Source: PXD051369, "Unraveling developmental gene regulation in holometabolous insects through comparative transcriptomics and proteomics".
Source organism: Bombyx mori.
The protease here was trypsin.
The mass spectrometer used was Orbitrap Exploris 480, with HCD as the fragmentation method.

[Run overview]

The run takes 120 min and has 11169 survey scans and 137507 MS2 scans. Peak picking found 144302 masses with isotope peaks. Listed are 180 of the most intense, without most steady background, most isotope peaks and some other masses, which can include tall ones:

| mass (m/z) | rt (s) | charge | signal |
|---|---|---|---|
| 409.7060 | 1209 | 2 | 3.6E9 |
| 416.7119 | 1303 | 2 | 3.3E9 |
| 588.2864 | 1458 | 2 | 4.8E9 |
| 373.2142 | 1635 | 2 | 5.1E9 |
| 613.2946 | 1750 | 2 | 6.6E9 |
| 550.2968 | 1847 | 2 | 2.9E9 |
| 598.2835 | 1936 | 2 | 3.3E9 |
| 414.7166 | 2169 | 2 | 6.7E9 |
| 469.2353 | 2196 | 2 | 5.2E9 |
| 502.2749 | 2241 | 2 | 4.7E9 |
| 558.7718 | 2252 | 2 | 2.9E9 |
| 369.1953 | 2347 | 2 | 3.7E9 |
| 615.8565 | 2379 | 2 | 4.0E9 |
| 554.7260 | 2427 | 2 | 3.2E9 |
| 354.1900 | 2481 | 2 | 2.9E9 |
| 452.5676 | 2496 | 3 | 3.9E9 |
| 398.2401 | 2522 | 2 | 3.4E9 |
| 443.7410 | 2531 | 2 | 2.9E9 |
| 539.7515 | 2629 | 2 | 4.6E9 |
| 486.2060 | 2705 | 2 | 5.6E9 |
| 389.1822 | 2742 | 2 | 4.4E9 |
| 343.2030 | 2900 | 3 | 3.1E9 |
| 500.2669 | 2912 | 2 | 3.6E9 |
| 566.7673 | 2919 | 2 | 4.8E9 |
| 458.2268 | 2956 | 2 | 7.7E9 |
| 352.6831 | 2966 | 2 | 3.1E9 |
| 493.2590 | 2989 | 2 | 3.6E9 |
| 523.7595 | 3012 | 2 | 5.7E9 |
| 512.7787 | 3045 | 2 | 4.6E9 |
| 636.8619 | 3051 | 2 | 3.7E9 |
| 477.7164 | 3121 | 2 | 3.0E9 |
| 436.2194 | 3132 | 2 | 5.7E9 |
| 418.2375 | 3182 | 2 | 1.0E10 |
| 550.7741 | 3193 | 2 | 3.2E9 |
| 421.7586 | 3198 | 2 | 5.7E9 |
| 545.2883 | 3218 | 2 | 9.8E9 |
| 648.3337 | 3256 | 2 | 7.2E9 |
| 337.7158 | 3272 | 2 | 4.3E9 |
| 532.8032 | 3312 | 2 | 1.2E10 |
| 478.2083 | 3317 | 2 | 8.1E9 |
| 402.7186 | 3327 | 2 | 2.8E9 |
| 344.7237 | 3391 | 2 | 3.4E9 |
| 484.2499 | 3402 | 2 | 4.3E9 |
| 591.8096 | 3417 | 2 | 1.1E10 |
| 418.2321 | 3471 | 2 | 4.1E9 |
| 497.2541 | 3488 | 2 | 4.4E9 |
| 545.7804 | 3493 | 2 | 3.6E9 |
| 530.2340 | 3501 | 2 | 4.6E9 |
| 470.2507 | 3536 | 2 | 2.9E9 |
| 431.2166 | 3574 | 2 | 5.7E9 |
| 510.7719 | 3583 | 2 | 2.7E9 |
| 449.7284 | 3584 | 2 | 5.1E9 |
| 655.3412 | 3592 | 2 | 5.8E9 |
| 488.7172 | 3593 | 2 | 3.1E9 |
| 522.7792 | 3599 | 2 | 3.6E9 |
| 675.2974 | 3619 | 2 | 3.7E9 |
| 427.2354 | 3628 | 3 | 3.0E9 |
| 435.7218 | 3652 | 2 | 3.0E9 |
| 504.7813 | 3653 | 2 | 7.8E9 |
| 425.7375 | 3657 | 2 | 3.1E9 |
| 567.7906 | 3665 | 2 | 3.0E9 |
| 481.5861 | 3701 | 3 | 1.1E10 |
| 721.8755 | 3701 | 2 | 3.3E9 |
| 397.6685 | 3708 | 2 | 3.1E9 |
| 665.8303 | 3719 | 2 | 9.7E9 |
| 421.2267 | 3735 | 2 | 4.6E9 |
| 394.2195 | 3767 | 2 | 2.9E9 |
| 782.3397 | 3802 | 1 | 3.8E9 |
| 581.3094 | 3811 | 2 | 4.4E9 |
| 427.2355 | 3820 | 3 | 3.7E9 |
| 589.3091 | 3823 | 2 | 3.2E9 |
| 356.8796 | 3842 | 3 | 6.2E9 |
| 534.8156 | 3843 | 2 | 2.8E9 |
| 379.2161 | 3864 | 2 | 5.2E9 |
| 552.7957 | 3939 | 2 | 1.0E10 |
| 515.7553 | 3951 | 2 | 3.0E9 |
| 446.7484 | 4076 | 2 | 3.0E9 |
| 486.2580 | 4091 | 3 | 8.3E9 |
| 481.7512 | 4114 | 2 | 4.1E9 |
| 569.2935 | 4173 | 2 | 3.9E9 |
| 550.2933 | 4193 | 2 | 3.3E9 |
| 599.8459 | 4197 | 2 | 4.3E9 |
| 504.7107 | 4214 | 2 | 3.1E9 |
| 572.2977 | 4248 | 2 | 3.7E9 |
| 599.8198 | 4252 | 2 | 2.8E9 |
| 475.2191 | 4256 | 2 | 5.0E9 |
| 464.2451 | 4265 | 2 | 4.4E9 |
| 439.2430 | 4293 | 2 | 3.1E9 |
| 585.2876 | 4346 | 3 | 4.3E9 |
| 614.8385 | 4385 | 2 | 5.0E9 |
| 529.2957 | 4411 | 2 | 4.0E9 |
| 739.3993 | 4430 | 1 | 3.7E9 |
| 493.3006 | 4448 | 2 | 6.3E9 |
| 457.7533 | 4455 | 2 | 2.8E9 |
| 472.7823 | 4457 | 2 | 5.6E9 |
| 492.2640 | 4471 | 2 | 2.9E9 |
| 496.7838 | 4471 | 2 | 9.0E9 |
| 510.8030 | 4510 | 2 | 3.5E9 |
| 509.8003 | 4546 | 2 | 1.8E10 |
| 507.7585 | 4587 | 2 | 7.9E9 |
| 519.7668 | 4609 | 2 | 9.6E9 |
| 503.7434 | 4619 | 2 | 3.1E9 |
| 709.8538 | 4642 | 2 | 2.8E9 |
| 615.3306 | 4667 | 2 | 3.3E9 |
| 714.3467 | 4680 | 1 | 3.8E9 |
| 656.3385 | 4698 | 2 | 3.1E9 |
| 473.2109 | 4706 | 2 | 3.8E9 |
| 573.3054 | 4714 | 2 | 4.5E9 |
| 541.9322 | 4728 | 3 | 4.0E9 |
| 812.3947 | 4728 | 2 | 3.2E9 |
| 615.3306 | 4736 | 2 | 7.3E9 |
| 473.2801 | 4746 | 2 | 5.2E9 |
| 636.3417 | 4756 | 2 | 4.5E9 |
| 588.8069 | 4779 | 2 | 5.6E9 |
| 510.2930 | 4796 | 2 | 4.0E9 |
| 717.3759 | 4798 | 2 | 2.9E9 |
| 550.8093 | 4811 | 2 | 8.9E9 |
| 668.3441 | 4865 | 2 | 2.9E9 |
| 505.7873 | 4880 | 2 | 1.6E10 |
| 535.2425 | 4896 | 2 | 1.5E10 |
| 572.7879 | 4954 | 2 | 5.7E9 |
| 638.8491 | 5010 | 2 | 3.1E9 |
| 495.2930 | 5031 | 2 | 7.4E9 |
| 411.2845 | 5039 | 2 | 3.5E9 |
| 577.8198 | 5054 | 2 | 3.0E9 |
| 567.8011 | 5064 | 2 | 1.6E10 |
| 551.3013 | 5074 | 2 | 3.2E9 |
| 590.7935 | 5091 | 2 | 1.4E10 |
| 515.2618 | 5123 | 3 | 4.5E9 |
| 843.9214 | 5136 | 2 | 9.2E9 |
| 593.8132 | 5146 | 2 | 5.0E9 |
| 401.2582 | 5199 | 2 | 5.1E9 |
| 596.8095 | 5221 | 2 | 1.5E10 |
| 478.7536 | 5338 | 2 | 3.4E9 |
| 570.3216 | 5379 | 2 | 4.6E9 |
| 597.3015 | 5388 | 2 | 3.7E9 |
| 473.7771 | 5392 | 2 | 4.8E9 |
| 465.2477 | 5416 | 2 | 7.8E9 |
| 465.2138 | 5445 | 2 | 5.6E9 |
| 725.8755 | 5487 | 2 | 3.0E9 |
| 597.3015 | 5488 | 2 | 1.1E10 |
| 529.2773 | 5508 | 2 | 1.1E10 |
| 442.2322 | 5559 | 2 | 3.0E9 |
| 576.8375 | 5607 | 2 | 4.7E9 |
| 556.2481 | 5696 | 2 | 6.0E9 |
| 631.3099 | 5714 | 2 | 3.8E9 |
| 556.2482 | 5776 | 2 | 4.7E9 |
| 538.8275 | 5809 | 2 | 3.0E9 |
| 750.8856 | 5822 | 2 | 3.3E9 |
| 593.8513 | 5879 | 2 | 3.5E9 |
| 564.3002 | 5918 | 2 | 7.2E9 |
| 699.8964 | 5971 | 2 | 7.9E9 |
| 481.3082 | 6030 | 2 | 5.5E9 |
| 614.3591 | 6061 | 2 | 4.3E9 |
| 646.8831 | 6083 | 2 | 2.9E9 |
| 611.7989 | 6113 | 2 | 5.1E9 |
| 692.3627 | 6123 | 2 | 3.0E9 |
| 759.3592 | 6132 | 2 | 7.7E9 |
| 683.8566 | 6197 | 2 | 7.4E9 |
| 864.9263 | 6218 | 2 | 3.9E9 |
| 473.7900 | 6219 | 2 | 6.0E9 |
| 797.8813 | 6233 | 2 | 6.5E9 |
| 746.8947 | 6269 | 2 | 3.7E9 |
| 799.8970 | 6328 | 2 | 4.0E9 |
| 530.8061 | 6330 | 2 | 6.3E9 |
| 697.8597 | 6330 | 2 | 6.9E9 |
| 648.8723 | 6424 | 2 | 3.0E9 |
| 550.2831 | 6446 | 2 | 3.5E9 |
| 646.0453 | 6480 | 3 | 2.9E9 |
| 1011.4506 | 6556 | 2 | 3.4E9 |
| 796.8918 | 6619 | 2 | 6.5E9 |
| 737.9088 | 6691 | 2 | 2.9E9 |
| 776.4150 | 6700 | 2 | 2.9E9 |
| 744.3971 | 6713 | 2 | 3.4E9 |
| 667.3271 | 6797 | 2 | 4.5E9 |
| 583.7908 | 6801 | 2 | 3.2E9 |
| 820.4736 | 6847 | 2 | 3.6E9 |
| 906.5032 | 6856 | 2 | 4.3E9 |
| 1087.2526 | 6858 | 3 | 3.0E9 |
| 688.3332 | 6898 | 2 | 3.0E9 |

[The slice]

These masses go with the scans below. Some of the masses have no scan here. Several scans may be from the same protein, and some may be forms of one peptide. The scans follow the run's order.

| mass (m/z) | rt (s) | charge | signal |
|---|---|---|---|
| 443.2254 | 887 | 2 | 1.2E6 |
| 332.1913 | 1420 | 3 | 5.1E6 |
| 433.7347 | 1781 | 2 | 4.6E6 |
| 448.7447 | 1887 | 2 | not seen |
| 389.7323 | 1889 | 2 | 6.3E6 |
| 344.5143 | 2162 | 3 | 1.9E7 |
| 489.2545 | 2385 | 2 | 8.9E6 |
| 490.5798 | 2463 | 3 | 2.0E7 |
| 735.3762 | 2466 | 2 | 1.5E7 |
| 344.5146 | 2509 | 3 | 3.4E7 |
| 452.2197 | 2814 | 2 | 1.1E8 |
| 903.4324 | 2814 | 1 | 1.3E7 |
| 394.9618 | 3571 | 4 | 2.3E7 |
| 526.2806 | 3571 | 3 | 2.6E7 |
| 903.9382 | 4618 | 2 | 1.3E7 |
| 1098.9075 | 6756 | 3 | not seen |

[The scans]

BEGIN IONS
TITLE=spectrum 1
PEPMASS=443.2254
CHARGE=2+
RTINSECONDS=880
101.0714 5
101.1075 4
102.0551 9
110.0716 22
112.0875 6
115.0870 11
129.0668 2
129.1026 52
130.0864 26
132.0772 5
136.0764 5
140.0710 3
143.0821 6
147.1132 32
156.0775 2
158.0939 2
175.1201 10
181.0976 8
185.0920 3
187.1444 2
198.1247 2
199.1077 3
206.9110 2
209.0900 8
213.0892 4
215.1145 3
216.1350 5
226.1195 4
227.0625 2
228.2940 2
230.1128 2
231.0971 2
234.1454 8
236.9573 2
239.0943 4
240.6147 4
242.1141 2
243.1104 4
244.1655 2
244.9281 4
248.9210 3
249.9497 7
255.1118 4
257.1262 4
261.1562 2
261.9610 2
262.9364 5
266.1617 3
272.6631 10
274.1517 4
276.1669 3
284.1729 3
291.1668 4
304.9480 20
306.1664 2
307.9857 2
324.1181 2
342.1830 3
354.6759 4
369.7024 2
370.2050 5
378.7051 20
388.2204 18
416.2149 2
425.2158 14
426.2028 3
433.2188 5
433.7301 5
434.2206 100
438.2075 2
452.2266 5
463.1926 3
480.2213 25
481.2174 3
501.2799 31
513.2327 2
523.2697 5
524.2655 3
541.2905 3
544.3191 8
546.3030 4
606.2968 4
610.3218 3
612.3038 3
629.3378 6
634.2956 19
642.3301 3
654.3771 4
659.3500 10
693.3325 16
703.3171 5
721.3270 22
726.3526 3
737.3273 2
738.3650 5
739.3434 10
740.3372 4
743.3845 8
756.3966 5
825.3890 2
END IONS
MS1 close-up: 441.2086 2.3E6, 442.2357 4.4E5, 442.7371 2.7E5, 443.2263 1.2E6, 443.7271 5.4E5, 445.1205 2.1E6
Sequence: EPDRPGSK
Probability correct: 99%
Source protein: Ribosomal protein L3 (RpL3, Q5UAT8)
Peaks accounted for:
ion	m/z
immonium K	101.1075
a1	102.0551
immonium R-NH3	112.0875
y1-H2O	129.1026
y1-NH3	130.0864
y1	147.1132
internal-PD-CO	185.0920
a2	199.1077
b2-H2O	209.0900
internal-PD	213.0892
y2-H2O	216.1350
y2	234.1454
b4-H2O++	240.6147
internal-PGS	242.1141
y5++	272.6631
y3	291.1668
b3-H2O	324.1181
y7-H2O++	369.7024
y4-H2O	370.2050
y7++	378.7051
y4	388.2204
precursor-H2O++	434.2206
b4-H2O	480.2213
y5	544.3191
b6-H2O	634.2956
y6	659.3500
b7-H2O	721.3270
b7	739.3434
y7	756.3966

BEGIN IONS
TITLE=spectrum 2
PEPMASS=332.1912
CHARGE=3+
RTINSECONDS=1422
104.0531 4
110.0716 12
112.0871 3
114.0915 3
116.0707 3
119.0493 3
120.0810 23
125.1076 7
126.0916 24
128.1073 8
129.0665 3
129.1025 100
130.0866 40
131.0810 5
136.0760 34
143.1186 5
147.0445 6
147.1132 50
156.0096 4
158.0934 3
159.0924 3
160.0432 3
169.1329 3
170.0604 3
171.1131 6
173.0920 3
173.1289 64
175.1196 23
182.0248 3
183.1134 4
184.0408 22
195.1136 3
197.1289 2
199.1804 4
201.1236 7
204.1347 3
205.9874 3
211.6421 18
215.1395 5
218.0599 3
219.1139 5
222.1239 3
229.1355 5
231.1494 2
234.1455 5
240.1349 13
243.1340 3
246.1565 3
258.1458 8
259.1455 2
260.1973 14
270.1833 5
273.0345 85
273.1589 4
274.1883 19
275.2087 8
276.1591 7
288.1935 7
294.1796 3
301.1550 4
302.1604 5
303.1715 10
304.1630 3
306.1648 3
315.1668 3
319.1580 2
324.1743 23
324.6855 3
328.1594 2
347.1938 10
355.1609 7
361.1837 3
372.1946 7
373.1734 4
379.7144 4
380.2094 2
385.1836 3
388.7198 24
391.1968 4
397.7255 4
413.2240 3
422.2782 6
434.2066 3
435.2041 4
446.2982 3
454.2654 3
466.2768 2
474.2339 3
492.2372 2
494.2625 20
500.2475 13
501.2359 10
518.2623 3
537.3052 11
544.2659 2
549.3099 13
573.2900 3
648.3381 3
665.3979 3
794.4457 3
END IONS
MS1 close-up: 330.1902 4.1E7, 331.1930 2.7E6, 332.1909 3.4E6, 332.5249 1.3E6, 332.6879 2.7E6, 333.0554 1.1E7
Sequence: SIEKDFKK
Probability correct: 99%
Source protein: Ribosomal protein L3 (RpL3, Q5UAT8)
Peaks accounted for:
ion	m/z
immonium F	120.0810
y1-H2O	129.1025
y1-NH3	130.0866
y1	147.1132
a2	173.1289
b2-H2O	183.1134
b2	201.1236
y3++	211.6421
y2	275.2087
internal-EKD-H2O	355.1609
internal-EKD	373.1734
y6-H2O++	388.7198
internal-KDF	391.1968
y6++	397.7255
y3	422.2782
y7++	454.2654
y4	537.3052
b5	573.2900
y5	665.3979
y6	794.4457

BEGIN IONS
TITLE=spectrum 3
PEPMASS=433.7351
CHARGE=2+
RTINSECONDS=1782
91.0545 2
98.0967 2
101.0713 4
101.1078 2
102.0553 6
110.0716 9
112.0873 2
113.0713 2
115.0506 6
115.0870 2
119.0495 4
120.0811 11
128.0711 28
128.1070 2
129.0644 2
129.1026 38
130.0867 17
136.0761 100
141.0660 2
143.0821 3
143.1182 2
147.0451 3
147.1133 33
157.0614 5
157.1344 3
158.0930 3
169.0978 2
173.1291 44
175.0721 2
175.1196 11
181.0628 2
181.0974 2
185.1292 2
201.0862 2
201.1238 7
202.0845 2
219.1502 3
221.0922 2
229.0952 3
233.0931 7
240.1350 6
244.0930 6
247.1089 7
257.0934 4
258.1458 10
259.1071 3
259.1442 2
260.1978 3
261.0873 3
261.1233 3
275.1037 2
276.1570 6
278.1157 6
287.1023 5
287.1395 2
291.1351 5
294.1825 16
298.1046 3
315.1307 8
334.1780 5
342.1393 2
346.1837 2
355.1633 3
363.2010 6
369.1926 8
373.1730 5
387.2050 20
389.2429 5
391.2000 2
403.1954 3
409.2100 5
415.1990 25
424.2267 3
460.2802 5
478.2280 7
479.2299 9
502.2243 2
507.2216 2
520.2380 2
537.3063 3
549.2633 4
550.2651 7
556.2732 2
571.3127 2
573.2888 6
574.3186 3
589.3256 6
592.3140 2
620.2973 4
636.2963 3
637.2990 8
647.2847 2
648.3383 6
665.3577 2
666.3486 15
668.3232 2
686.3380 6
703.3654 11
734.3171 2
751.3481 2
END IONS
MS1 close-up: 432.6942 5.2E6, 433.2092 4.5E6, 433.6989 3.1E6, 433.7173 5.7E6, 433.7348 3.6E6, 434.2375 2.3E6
Relative to scan 2, this peptide measures about 128.10 Da lighter. Recurring here: scan 2's b2, b5 and y1. Shifted by that mass: scan 2's y3 to 294.1825 (y2 here), y4 to 409.2100 (y3 here), y5 to 537.3063 (y4 here), y6 to 666.3486 (y5 here).
Sequence: SIEKDFK
Probability correct: 75%
Close rivals: other 25%
Source protein: Ribosomal protein L3 (RpL3, Q5UAT8), if the peptide is right
Peaks accounted for:
ion	m/z
immonium K	101.1078
immonium E	102.0553
immonium F	120.0811
y1-H2O	129.1026
y1-NH3	130.0867
y1	147.1133
a2	173.1291
b2	201.1238
y2	294.1825
internal-EKD-H2O	355.1633
internal-EKD	373.1730
y3-H2O	391.2000
y3	409.2100
y4	537.3063
b5	573.2888
y5-H2O	648.3383
y5	666.3486

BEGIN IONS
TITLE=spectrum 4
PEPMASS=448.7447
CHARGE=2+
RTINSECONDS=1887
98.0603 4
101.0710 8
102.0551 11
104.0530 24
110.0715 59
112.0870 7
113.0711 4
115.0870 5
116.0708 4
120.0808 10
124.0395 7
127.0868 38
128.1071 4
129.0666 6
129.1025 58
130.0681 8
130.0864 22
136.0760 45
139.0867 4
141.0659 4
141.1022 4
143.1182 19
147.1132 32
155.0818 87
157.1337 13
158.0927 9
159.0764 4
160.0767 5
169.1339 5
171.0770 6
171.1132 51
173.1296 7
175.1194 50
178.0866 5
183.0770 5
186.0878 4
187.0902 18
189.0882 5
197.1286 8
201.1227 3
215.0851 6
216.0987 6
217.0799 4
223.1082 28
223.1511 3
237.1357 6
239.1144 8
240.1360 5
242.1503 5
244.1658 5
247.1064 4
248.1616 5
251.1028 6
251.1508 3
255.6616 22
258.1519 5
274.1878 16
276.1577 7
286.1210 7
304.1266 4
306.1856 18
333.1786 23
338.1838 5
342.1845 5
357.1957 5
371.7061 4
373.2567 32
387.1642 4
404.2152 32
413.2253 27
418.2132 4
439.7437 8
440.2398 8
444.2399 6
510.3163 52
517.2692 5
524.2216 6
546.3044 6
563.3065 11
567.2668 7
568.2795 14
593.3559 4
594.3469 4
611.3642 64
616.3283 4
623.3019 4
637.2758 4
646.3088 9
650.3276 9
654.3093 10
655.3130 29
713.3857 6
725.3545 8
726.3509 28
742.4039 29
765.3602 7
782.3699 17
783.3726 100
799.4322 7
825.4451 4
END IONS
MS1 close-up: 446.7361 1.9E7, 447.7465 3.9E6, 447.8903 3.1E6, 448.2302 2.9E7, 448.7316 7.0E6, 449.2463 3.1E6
Sequence: [Delta:H(2)C(2)]-AGMTHVVR
Probability correct: 50%
Close rivals: other 50%
Source protein: Ribosomal protein L3 (RpL3, Q5UAT8), if the peptide is right
Peaks accounted for:
ion	m/z
b1	98.0603
immonium M	104.0530
immonium H	110.0715
immonium R-NH3	112.0870
a2	127.0868
b2	155.0818
y1-NH3	158.0927
y1	175.1194
y4++	255.6616
y2	274.1878
b3	286.1210
y5++	306.1856
internal-THV	338.1838
y6++	371.7061
y3	373.2567
y4	510.3163
y5-H2O	593.3559
y5	611.3642
b6	623.3019
y6	742.4039
y7	799.4322

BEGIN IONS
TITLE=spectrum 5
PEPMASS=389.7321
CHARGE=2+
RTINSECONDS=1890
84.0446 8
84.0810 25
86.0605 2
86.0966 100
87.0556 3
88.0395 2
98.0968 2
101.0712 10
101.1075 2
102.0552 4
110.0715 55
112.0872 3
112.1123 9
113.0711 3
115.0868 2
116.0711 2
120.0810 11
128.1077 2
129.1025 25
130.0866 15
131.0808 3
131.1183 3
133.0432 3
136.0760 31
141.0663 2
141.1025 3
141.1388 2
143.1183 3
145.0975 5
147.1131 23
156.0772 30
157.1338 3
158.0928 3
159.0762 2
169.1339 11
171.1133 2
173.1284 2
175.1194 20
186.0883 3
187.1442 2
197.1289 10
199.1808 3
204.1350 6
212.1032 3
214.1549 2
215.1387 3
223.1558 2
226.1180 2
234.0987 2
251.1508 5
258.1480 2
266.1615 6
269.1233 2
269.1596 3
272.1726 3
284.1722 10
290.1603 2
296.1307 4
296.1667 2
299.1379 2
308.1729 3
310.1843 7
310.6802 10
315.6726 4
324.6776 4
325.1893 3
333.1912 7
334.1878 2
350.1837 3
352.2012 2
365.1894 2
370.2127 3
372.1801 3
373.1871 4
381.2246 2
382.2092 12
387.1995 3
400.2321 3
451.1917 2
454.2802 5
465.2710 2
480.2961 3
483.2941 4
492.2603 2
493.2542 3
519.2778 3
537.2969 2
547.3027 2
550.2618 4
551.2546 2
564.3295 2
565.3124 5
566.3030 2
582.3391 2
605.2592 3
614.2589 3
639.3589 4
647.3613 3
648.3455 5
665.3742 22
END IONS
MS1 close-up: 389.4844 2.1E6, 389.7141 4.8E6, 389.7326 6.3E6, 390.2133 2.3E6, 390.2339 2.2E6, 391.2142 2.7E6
Sequence: no reliable match

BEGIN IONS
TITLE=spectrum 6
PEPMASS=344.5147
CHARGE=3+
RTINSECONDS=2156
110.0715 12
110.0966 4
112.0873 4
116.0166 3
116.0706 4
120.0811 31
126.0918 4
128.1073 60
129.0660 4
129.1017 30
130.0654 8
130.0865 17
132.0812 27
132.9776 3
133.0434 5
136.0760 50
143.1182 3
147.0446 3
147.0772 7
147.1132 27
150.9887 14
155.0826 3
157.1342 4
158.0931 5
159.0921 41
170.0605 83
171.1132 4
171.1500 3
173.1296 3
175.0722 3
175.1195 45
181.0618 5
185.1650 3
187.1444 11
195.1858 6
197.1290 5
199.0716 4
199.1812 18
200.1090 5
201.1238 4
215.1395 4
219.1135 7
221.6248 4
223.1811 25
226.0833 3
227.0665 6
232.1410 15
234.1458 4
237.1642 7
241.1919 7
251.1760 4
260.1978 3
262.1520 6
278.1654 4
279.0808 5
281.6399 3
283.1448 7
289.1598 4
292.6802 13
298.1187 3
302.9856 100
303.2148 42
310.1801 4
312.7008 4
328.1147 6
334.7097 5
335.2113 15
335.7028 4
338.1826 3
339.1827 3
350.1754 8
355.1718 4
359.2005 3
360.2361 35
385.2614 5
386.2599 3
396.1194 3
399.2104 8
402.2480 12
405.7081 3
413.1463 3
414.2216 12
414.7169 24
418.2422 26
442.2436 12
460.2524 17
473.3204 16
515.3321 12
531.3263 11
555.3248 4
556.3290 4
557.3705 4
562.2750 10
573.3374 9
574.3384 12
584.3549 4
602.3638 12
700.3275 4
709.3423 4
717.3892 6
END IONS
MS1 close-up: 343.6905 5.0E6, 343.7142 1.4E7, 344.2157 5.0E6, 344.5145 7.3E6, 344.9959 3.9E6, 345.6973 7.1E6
Sequence: WQDELGRK
Probability correct: 99%
Source protein: Ribosomal protein L3 (RpL3, Q5UAT8)
Peaks accounted for:
ion	m/z
immonium R-NH3	112.0873
y1-H2O	129.1017
y1-NH3	130.0865
y1	147.1132
immonium W	159.0921
y4++	237.1642
y5-H2O++	292.6802
b2-NH3	298.1187
y2	303.2148
y6++	359.2005
y3	360.2361
b3-NH3	413.1463
y7-H2O++	414.2216
y7-NH3++	414.7169
y4	473.3204
y5-H2O	584.3549
y5	602.3638
y6	717.3892

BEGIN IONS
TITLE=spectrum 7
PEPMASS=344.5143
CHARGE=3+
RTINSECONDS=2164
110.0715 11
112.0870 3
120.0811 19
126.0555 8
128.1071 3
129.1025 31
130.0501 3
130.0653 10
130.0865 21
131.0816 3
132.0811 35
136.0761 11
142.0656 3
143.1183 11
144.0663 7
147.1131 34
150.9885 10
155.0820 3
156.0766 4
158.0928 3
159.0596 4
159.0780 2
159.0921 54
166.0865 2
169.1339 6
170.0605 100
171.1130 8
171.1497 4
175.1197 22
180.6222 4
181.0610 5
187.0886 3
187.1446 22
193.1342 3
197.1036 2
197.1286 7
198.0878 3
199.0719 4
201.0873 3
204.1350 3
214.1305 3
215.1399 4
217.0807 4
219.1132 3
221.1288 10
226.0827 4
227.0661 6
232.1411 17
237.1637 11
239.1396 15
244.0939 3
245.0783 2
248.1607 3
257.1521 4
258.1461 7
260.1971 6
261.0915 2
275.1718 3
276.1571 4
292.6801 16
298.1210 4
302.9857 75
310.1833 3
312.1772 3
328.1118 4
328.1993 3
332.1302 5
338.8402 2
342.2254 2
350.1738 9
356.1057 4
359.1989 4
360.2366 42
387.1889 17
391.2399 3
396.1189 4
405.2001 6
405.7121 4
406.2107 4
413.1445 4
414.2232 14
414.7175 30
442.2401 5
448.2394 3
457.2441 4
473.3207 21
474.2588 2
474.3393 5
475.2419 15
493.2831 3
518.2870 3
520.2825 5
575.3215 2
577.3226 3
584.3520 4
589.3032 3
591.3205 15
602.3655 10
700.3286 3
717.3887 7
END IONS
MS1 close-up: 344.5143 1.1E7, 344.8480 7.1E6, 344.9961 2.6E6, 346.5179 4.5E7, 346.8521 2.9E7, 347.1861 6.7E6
Same precursor as scan 6 and at about the same time. Shared peaks include scan 6's y1, y3, y4, y4++, y5, y6 and y6++.
Sequence: WQDELGRK
Probability correct: 99%
Source protein: Ribosomal protein L3 (RpL3, Q5UAT8)
Peaks accounted for:
ion	m/z
immonium R-NH3	112.0870
y1-H2O	129.1025
y1-NH3	130.0865
y1	147.1131
immonium W	159.0921
y3++	180.6222
y4++	237.1637
y5-H2O++	292.6801
b2-NH3	298.1210
precursor-NH3+++	338.8402
y3-H2O	342.2254
y6++	359.1989
y3	360.2366
b3-NH3	413.1445
y7-H2O++	414.2232
y7-NH3++	414.7175
y4	473.3207
y5-H2O	584.3520
y5	602.3655
y6	717.3887

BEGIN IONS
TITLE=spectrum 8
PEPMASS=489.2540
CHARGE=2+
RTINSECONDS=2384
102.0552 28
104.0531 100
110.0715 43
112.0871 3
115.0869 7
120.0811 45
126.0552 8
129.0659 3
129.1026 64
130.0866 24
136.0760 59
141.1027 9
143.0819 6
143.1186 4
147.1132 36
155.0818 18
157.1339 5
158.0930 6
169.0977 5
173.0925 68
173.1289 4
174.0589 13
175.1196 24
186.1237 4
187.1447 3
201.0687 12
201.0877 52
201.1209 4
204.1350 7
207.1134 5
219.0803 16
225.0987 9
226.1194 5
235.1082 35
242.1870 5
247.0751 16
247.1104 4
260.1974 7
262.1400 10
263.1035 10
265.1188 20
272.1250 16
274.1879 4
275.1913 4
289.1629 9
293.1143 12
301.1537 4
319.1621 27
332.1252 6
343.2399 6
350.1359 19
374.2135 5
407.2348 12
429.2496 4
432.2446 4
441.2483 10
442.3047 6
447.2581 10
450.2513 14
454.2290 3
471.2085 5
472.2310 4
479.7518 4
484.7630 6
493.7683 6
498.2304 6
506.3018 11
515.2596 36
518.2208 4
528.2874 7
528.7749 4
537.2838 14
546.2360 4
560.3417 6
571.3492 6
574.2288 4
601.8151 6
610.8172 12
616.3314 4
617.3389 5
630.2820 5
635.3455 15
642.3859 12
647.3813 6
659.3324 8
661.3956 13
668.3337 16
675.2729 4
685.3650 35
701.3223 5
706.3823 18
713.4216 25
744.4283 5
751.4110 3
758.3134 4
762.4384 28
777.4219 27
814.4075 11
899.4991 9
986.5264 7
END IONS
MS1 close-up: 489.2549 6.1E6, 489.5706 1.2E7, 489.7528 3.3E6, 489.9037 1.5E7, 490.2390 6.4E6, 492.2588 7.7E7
Sequence: AEAAEVM[Oxidation]IK
Probability correct: 99%
Source protein: Cytochrome c1, heme protein, mitochondrial (Q1HQ62)
Peaks accounted for:
ion	m/z
immonium E	102.0552
immonium M	104.0531
y1-H2O	129.1026
y1-NH3	130.0866
y1	147.1132
a2	173.0925
b2	201.0877
y2-H2O	242.1870
y2	260.1974
b3	272.1250
y3	407.2348
y4-CH4SO	442.3047
y4	506.3018
y5-CH4SO	571.3492
y5-H2O	617.3389
y5	635.3455
y6-CH4SO	642.3859
y6	706.3823
y7-CH4SO	713.4216
y7	777.4219
Probable second peptide in the scan: MDFSSHTTLKGDK (3+, m/z 489.57): b2 247.0751, y2 262.1400, y3 319.1621, y4 447.2581, y5 560.3417, y7 762.4384, y8 899.4991, y9 986.5264

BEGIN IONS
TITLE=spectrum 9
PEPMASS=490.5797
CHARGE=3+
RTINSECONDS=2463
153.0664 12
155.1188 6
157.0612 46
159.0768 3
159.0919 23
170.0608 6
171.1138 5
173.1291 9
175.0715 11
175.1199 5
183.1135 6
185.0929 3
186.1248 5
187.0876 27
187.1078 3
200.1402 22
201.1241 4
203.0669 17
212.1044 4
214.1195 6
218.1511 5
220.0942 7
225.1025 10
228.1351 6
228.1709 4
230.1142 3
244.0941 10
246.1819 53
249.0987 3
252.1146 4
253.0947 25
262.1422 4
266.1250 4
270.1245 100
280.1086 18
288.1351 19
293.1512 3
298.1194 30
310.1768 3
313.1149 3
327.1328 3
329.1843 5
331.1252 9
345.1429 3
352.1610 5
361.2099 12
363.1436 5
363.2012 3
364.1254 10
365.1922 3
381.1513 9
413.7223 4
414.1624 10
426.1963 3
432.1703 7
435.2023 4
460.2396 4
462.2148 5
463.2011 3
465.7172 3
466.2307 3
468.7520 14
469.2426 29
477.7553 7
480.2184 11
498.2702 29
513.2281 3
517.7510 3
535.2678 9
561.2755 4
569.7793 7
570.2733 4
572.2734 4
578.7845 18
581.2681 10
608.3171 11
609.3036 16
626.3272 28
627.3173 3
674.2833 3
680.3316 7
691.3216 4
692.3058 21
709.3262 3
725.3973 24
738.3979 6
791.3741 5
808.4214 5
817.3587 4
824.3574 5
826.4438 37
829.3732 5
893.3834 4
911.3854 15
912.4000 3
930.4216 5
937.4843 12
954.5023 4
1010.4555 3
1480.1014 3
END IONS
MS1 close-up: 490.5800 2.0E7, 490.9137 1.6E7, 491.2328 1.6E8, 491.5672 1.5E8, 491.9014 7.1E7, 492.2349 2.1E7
Sequence: NLVNVTHTEDEAK
Probability correct: 90%
Source protein: Cytochrome c1, heme protein, mitochondrial (Q1HQ62)
Peaks accounted for:
ion	m/z
a2	200.1402
y2-NH3	201.1241
y2	218.1511
b2	228.1351
b3-NH3	310.1768
y3-H2O	329.1843
y4	462.2148
y8++	465.7172
y10++	572.2734
y6	692.3058
y7	829.3732
y8-H2O	912.4000
y8	930.4216
Probable second peptide in the scan: EWSDQTVQHDVK (3+, m/z 491.23): y2 246.1819, y3 361.2099, y4 498.2702, y5 626.3272, y6 725.3973, y7 826.4438, y8 954.5023

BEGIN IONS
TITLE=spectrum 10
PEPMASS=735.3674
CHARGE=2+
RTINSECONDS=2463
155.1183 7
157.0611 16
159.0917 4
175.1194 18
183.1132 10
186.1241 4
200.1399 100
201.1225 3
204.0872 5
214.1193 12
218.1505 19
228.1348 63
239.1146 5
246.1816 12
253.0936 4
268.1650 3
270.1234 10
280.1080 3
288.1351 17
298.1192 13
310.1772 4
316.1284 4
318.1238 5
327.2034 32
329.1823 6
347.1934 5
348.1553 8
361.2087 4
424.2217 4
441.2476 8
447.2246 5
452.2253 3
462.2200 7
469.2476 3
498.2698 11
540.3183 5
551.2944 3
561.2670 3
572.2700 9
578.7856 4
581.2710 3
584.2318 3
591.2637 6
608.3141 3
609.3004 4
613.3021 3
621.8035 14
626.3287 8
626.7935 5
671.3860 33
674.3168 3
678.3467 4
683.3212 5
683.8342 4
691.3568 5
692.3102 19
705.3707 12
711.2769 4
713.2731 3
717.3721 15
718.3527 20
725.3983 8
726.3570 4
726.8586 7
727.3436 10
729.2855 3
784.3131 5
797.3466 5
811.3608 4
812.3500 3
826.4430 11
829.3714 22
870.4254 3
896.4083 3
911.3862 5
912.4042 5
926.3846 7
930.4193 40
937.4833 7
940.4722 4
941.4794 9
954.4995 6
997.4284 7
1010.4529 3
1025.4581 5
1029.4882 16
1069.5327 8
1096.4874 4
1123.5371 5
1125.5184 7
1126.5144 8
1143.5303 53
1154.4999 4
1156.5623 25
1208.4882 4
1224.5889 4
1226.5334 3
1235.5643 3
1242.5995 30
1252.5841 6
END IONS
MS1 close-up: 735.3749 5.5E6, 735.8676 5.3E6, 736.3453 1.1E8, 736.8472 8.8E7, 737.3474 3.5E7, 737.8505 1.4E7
Same neutral mass as scan 9, at another charge and at about the same time. The peaks in common include scan 9's b2, y2, y4, y6, y7, y8 and y10++.
Sequence: NLVNVTHTEDEAK
Probability correct: 99%
Source protein: Cytochrome c1, heme protein, mitochondrial (Q1HQ62)
Peaks accounted for:
ion	m/z
internal-VN-CO	186.1241
a2	200.1399
y2-NH3	201.1225
internal-VN	214.1193
y2	218.1505
b2	228.1348
internal-TH	239.1146
b3-NH3	310.1772
b3	327.2034
y3-H2O	329.1823
y3	347.1934
b4-NH3	424.2217
b4	441.2476
internal-NVTH	452.2253
y4	462.2200
b5	540.3183
y10++	572.2700
y5	591.2637
y11++	621.8035
b11++	626.7935
y12++	678.3467
y6	692.3102
precursor-H2O++	726.3570
precursor-NH3++	726.8586
y7-H2O	811.3608
y7-NH3	812.3500
y7	829.3714
y8-H2O	912.4042
y8	930.4193
y9	1029.4882
b10	1123.5371
y10-H2O	1125.5184
y10-NH3	1126.5144
y10	1143.5303
y11-H2O	1224.5889
b11-NH3	1235.5643
y11	1242.5995
b11	1252.5841
Probable second peptide in the scan: EWSDQTVQHDVK (2+, m/z 736.35): y2 246.1816, b2 316.1284, y3 361.2087, y4 498.2698, y5 626.3287, y6 725.3983, y7 826.4430, y8 954.4995, y9 1069.5327, y10 1156.5623

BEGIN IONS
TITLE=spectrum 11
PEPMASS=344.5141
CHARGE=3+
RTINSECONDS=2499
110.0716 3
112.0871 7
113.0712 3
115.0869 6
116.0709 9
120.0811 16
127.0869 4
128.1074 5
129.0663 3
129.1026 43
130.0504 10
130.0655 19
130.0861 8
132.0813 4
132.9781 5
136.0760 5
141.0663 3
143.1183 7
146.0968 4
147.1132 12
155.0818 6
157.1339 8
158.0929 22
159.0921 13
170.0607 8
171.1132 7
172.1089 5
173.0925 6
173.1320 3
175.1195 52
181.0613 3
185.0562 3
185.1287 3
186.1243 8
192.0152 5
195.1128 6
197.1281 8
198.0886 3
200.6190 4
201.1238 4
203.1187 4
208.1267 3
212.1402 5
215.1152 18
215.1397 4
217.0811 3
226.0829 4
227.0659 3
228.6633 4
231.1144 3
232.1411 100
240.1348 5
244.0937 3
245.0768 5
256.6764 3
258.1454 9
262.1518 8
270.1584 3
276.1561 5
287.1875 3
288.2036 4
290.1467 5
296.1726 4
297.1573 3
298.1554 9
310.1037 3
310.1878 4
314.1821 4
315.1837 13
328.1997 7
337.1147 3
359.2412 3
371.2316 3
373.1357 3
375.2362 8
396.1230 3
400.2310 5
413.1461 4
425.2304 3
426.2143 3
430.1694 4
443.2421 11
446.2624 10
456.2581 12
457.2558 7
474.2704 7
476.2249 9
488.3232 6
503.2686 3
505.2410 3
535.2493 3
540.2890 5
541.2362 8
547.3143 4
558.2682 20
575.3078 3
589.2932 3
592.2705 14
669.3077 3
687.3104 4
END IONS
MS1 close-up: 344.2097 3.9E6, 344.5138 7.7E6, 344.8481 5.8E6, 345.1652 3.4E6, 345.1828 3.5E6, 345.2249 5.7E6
Sequence: KWQDELGR
Probability correct: 99%
Source protein: Ribosomal protein L3 (RpL3, Q5UAT8)
Peaks accounted for:
ion	m/z
immonium R-NH3	112.0871
b2++	158.0929
immonium W	159.0921
y1	175.1195
y2-NH3	215.1152
y2	232.1411
a2	287.1875
b2-NH3	298.1554
b2	315.1837
y3-NH3	328.1997
internal-QDE	373.1357
b3-H2O	425.2304
b3-NH3	426.2143
b3	443.2421
y4-H2O	456.2581
y4	474.2704
b4-NH3	541.2362
b4	558.2682
y5	589.2932
b5-H2O	669.3077
b5	687.3104

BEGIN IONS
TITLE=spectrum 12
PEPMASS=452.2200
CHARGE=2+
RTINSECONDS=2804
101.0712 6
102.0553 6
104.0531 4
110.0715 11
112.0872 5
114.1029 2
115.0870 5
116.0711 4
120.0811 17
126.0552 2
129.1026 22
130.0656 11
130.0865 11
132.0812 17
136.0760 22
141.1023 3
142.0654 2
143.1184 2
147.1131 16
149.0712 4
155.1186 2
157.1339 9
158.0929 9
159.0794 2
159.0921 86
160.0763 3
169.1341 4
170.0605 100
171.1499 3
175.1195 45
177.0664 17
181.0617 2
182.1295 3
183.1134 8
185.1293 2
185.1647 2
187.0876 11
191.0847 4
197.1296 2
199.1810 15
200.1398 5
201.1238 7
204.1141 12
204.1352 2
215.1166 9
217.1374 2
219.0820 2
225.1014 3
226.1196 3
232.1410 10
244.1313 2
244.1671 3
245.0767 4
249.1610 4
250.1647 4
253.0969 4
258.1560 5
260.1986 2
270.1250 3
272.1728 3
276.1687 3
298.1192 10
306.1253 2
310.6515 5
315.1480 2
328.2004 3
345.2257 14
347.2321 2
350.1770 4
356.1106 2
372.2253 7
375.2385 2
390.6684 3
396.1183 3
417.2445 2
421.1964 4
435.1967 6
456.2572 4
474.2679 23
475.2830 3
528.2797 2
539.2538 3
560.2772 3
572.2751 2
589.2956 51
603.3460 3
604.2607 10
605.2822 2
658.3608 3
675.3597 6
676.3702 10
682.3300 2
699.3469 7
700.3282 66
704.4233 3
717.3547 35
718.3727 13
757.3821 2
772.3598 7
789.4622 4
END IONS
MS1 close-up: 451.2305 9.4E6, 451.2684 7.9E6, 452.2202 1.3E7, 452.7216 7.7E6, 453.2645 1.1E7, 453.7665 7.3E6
Compared with scan 11, this peptide measures about 128.10 Da lighter. The peaks in common include scan 11's y1, y2, y4 and y5. Moved by the same mass: that scan's b3 to 315.1480 (b2 here).
Sequence: WQDELGR
Probability correct: 99%
Source protein: Ribosomal protein L3 (RpL3, Q5UAT8)
Peaks accounted for:
ion	m/z
immonium Q	101.0712
immonium E	102.0553
immonium R-NH3	112.0872
y1-NH3	158.0929
immonium W	159.0921
y1	175.1195
y2-NH3	215.1166
y2	232.1410
internal-DE	245.0767
b2-NH3	298.1192
b2	315.1480
y3-NH3	328.2004
y3	345.2257
y6-H2O++	350.1770
y4-H2O	456.2572
y4	474.2679
y5-NH3	572.2751
y5	589.2956
y6-H2O	699.3469
y6-NH3	700.3282
y6	717.3547

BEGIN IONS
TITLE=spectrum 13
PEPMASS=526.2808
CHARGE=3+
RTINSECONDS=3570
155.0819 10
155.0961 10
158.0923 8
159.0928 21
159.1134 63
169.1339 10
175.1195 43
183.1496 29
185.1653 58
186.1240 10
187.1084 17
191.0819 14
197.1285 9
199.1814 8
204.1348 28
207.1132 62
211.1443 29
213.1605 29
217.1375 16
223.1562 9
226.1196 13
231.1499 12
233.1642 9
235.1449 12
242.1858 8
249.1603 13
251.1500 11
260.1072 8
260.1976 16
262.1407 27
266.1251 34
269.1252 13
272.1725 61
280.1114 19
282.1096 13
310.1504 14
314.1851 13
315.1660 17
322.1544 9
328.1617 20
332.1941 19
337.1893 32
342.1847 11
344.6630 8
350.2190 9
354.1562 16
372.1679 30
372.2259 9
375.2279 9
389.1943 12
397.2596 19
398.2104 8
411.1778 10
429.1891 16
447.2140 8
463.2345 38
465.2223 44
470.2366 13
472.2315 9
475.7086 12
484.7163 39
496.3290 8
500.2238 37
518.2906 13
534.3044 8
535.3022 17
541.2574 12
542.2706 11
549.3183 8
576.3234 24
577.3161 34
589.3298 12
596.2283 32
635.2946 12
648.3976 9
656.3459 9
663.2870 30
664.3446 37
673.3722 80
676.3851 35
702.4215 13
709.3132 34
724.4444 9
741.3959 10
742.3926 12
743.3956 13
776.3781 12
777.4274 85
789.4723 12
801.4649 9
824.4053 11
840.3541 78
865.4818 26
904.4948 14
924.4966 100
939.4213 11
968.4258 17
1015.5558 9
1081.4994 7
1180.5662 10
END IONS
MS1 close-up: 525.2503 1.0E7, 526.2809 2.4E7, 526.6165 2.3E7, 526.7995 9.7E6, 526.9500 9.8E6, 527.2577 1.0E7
Sequence: SFHQYLKPLMQGK
Probability correct: 99%
Source protein: Acyl-coenzyme A oxidase (101744675, A0A8R2AUI4)
Peaks accounted for:
ion	m/z
y2-H2O	186.1240
y2-NH3	187.1084
y2	204.1348
a2	207.1132
y3-H2O	314.1851
y3-NH3	315.1660
y3	332.1941
y6++	337.1893
internal-PLM	342.1847
b3-H2O	354.1562
b3	372.1679
internal-HQY	429.1891
y4	463.2345
a4	472.2315
b4	500.2238
internal-HQYL	542.2706
y5	576.3234
a5	635.2946
y6-NH3	656.3459
b5	663.2870
y6	673.3722
b6	776.3781
y7	801.4649
Probable second peptide in the scan: LVMLC[Carbamidomethyl]TC[Carbamidomethyl]R (2+, m/z 526.76): y1 175.1195, b2 213.1605, y4 596.2283, y5 709.3132, y6 840.3541, y7 939.4213

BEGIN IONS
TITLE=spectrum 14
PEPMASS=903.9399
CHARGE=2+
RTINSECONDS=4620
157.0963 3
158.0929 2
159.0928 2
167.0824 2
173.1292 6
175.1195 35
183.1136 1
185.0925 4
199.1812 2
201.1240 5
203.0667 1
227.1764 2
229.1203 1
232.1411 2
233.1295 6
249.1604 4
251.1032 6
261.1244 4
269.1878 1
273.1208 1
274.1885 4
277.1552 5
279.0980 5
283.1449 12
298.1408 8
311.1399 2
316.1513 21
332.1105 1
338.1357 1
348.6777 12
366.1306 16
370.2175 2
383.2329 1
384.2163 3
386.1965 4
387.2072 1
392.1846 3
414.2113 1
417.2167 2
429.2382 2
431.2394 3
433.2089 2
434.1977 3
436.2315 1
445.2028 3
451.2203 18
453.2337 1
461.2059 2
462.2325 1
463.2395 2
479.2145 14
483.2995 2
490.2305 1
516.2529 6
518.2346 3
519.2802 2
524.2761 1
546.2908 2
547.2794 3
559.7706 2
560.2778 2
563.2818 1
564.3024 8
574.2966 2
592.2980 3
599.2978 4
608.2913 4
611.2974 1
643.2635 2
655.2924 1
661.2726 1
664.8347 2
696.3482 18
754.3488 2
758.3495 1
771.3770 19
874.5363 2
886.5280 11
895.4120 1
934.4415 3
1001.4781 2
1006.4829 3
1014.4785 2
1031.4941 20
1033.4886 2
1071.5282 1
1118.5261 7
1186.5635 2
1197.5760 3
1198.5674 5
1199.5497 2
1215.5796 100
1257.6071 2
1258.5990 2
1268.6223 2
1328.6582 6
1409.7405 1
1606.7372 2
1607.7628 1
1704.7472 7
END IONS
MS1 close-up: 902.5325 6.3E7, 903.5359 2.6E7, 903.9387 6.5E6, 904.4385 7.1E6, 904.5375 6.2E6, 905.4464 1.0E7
Sequence: LSDYLPSPYPNENAAR
Probability correct: 99%
Source protein: Cytochrome c1, heme protein, mitochondrial (Q1HQ62)
Peaks accounted for:
ion	m/z
internal-PS-CO	157.0963
y1-NH3	158.0929
internal-PS-H2O	167.0824
a2	173.1292
y1	175.1195
b2-H2O	183.1136
internal-PS	185.0925
b2	201.1240
internal-SD	203.0667
internal-PY-CO	233.1295
internal-YL-CO	249.1604
internal-DY-CO	251.1032
internal-PY	261.1244
internal-YL	277.1552
internal-DY	279.0980
b3-H2O	298.1408
b3	316.1513
internal-SDY	366.1306
internal-DYL	392.1846
y4-NH3	414.2113
y4	431.2394
a4	451.2203
b4-H2O	461.2059
b4	479.2145
y9++	516.2529
y10++	559.7706
y5	560.2778
a5	564.3024
b5	592.2980
y11++	608.2913
y12++	664.8347
y7-NH3	754.3488
y7	771.3770
y8	934.4415
y9	1031.4941
y10	1118.5261
y11-H2O	1197.5760
y11	1215.5796
y12	1328.6582

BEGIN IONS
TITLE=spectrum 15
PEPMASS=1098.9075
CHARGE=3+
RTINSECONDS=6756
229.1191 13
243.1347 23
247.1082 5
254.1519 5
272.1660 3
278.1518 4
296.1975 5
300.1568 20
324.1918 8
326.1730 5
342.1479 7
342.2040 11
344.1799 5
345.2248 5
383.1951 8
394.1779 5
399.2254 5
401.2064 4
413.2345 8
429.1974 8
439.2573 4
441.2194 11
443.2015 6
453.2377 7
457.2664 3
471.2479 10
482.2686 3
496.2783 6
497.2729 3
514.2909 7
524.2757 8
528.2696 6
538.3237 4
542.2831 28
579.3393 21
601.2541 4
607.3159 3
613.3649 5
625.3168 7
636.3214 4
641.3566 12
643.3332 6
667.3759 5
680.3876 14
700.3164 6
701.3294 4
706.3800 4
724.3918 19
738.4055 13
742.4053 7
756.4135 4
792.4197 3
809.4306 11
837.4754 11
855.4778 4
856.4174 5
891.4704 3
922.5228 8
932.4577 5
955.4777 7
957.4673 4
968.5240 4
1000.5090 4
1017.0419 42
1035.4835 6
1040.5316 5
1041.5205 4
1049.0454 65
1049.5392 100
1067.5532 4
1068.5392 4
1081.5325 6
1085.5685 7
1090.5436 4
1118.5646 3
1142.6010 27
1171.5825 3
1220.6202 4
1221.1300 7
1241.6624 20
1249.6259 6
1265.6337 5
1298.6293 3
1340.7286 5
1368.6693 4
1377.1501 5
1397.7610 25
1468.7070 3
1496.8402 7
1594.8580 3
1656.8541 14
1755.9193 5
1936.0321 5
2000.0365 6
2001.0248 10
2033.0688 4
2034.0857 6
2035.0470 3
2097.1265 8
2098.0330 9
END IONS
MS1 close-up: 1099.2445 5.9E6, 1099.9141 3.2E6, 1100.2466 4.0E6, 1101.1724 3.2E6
Sequence: EIVEAVTIIETPPM[Oxidation]VC[Carbamidomethyl]VGVVGYIETPHGLR
Probability correct: 99%
Source protein: Ribosomal protein L3 (RpL3, Q5UAT8)
Peaks accounted for:
ion	m/z
internal-VE	229.1191
b2	243.1347
internal-VEA	300.1568
b3-H2O	324.1918
internal-PPM[Oxidation]	342.1479
b3	342.2040
y3	345.2248
internal-VEAV	399.2254
internal-EAVT	401.2064
internal-PPM[Oxidation]V	441.2194
internal-TPPM[Oxidation]	443.2015
b4-H2O	453.2377
internal-TIIE	457.2664
b4	471.2479
a5	514.2909
b5-H2O	524.2757
b5	542.2831
y5	579.3393
internal-PPM[Oxidation]VC[Carbamidomethyl]	601.2541
b6	641.3566
y6	680.3876
internal-PPM[Oxidation]VC[Carbamidomethyl]V	700.3164
b7-H2O	724.3918
b7	742.4053
y7	809.4306
b8-H2O	837.4754
b8	855.4778
y8	922.5228
y18++	1000.5090
y19-CH4SO++	1017.0419
y19-NH3++	1040.5316
y19++	1049.0454
y19++ isotope	1049.5392
y9-H2O	1067.5532
y9-NH3	1068.5392
y9	1085.5685
y20-H2O++	1090.5436
y10	1142.6010
y22++	1220.6202
y22++ isotope	1221.1300
y11	1241.6624
y12	1340.7286
y13	1397.7610
y14	1496.8402
y15	1656.8541
y16	1755.9193
y18-CH4SO	1936.0321
y18	2000.0365
y18 isotope	2001.0248
y19-CH4SO	2033.0688
y19-CH4SO isotope	2034.0857

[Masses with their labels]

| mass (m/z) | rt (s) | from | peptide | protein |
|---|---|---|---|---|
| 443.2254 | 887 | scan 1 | EPDRPGSK | RpL3 |
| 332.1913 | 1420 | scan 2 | SIEKDFKK | RpL3 |
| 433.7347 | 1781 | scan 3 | SIEKDFK (uncertain) | RpL3, if the peptide is right |
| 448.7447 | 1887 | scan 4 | [Delta:H(2)C(2)]-AGMTHVVR (uncertain) | RpL3, if the peptide is right |
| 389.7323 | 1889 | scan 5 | unlabelled | - |
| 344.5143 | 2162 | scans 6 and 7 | WQDELGRK | RpL3 |
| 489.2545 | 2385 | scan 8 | AEAAEVM[Oxidation]IK | Cytochrome c1, heme protein, mitochondrial (Q1HQ62) |
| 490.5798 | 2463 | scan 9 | NLVNVTHTEDEAK | Cytochrome c1, heme protein, mitochondrial (Q1HQ62) |
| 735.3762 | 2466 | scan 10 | NLVNVTHTEDEAK | Cytochrome c1, heme protein, mitochondrial (Q1HQ62) |
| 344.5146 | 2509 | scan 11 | KWQDELGR | RpL3 |
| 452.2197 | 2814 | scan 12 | WQDELGR | RpL3 |
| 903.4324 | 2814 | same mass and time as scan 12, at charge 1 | WQDELGR | RpL3 |
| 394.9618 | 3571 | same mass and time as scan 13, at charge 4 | SFHQYLKPLMQGK | Acyl-coenzyme A oxidase (A0A8R2AUI4) |
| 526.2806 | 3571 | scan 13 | SFHQYLKPLMQGK | Acyl-coenzyme A oxidase (A0A8R2AUI4) |
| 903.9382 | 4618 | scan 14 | LSDYLPSPYPNENAAR | Cytochrome c1, heme protein, mitochondrial (Q1HQ62) |
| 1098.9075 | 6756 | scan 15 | EIVEAVTIIETPPM[Oxidation]VC[Carbamidomethyl]VGVVGYIETPHGLR | RpL3 |

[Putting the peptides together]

- Scans 1, 2, 6, 7, 11, 12 and 15: 6 peptides of Ribosomal protein L3 (RpL3, Q5UAT8). These scans cover residues 59-66, 71-100 and 136-152 of its 413 residues. Scans 3 and 4 may belong here too.
- Scans 8, 9, 10 and 14: 3 peptides of Cytochrome c1, heme protein, mitochondrial (Q1HQ62). These scans cover residues 115-136 and 152-167 of its 308 residues.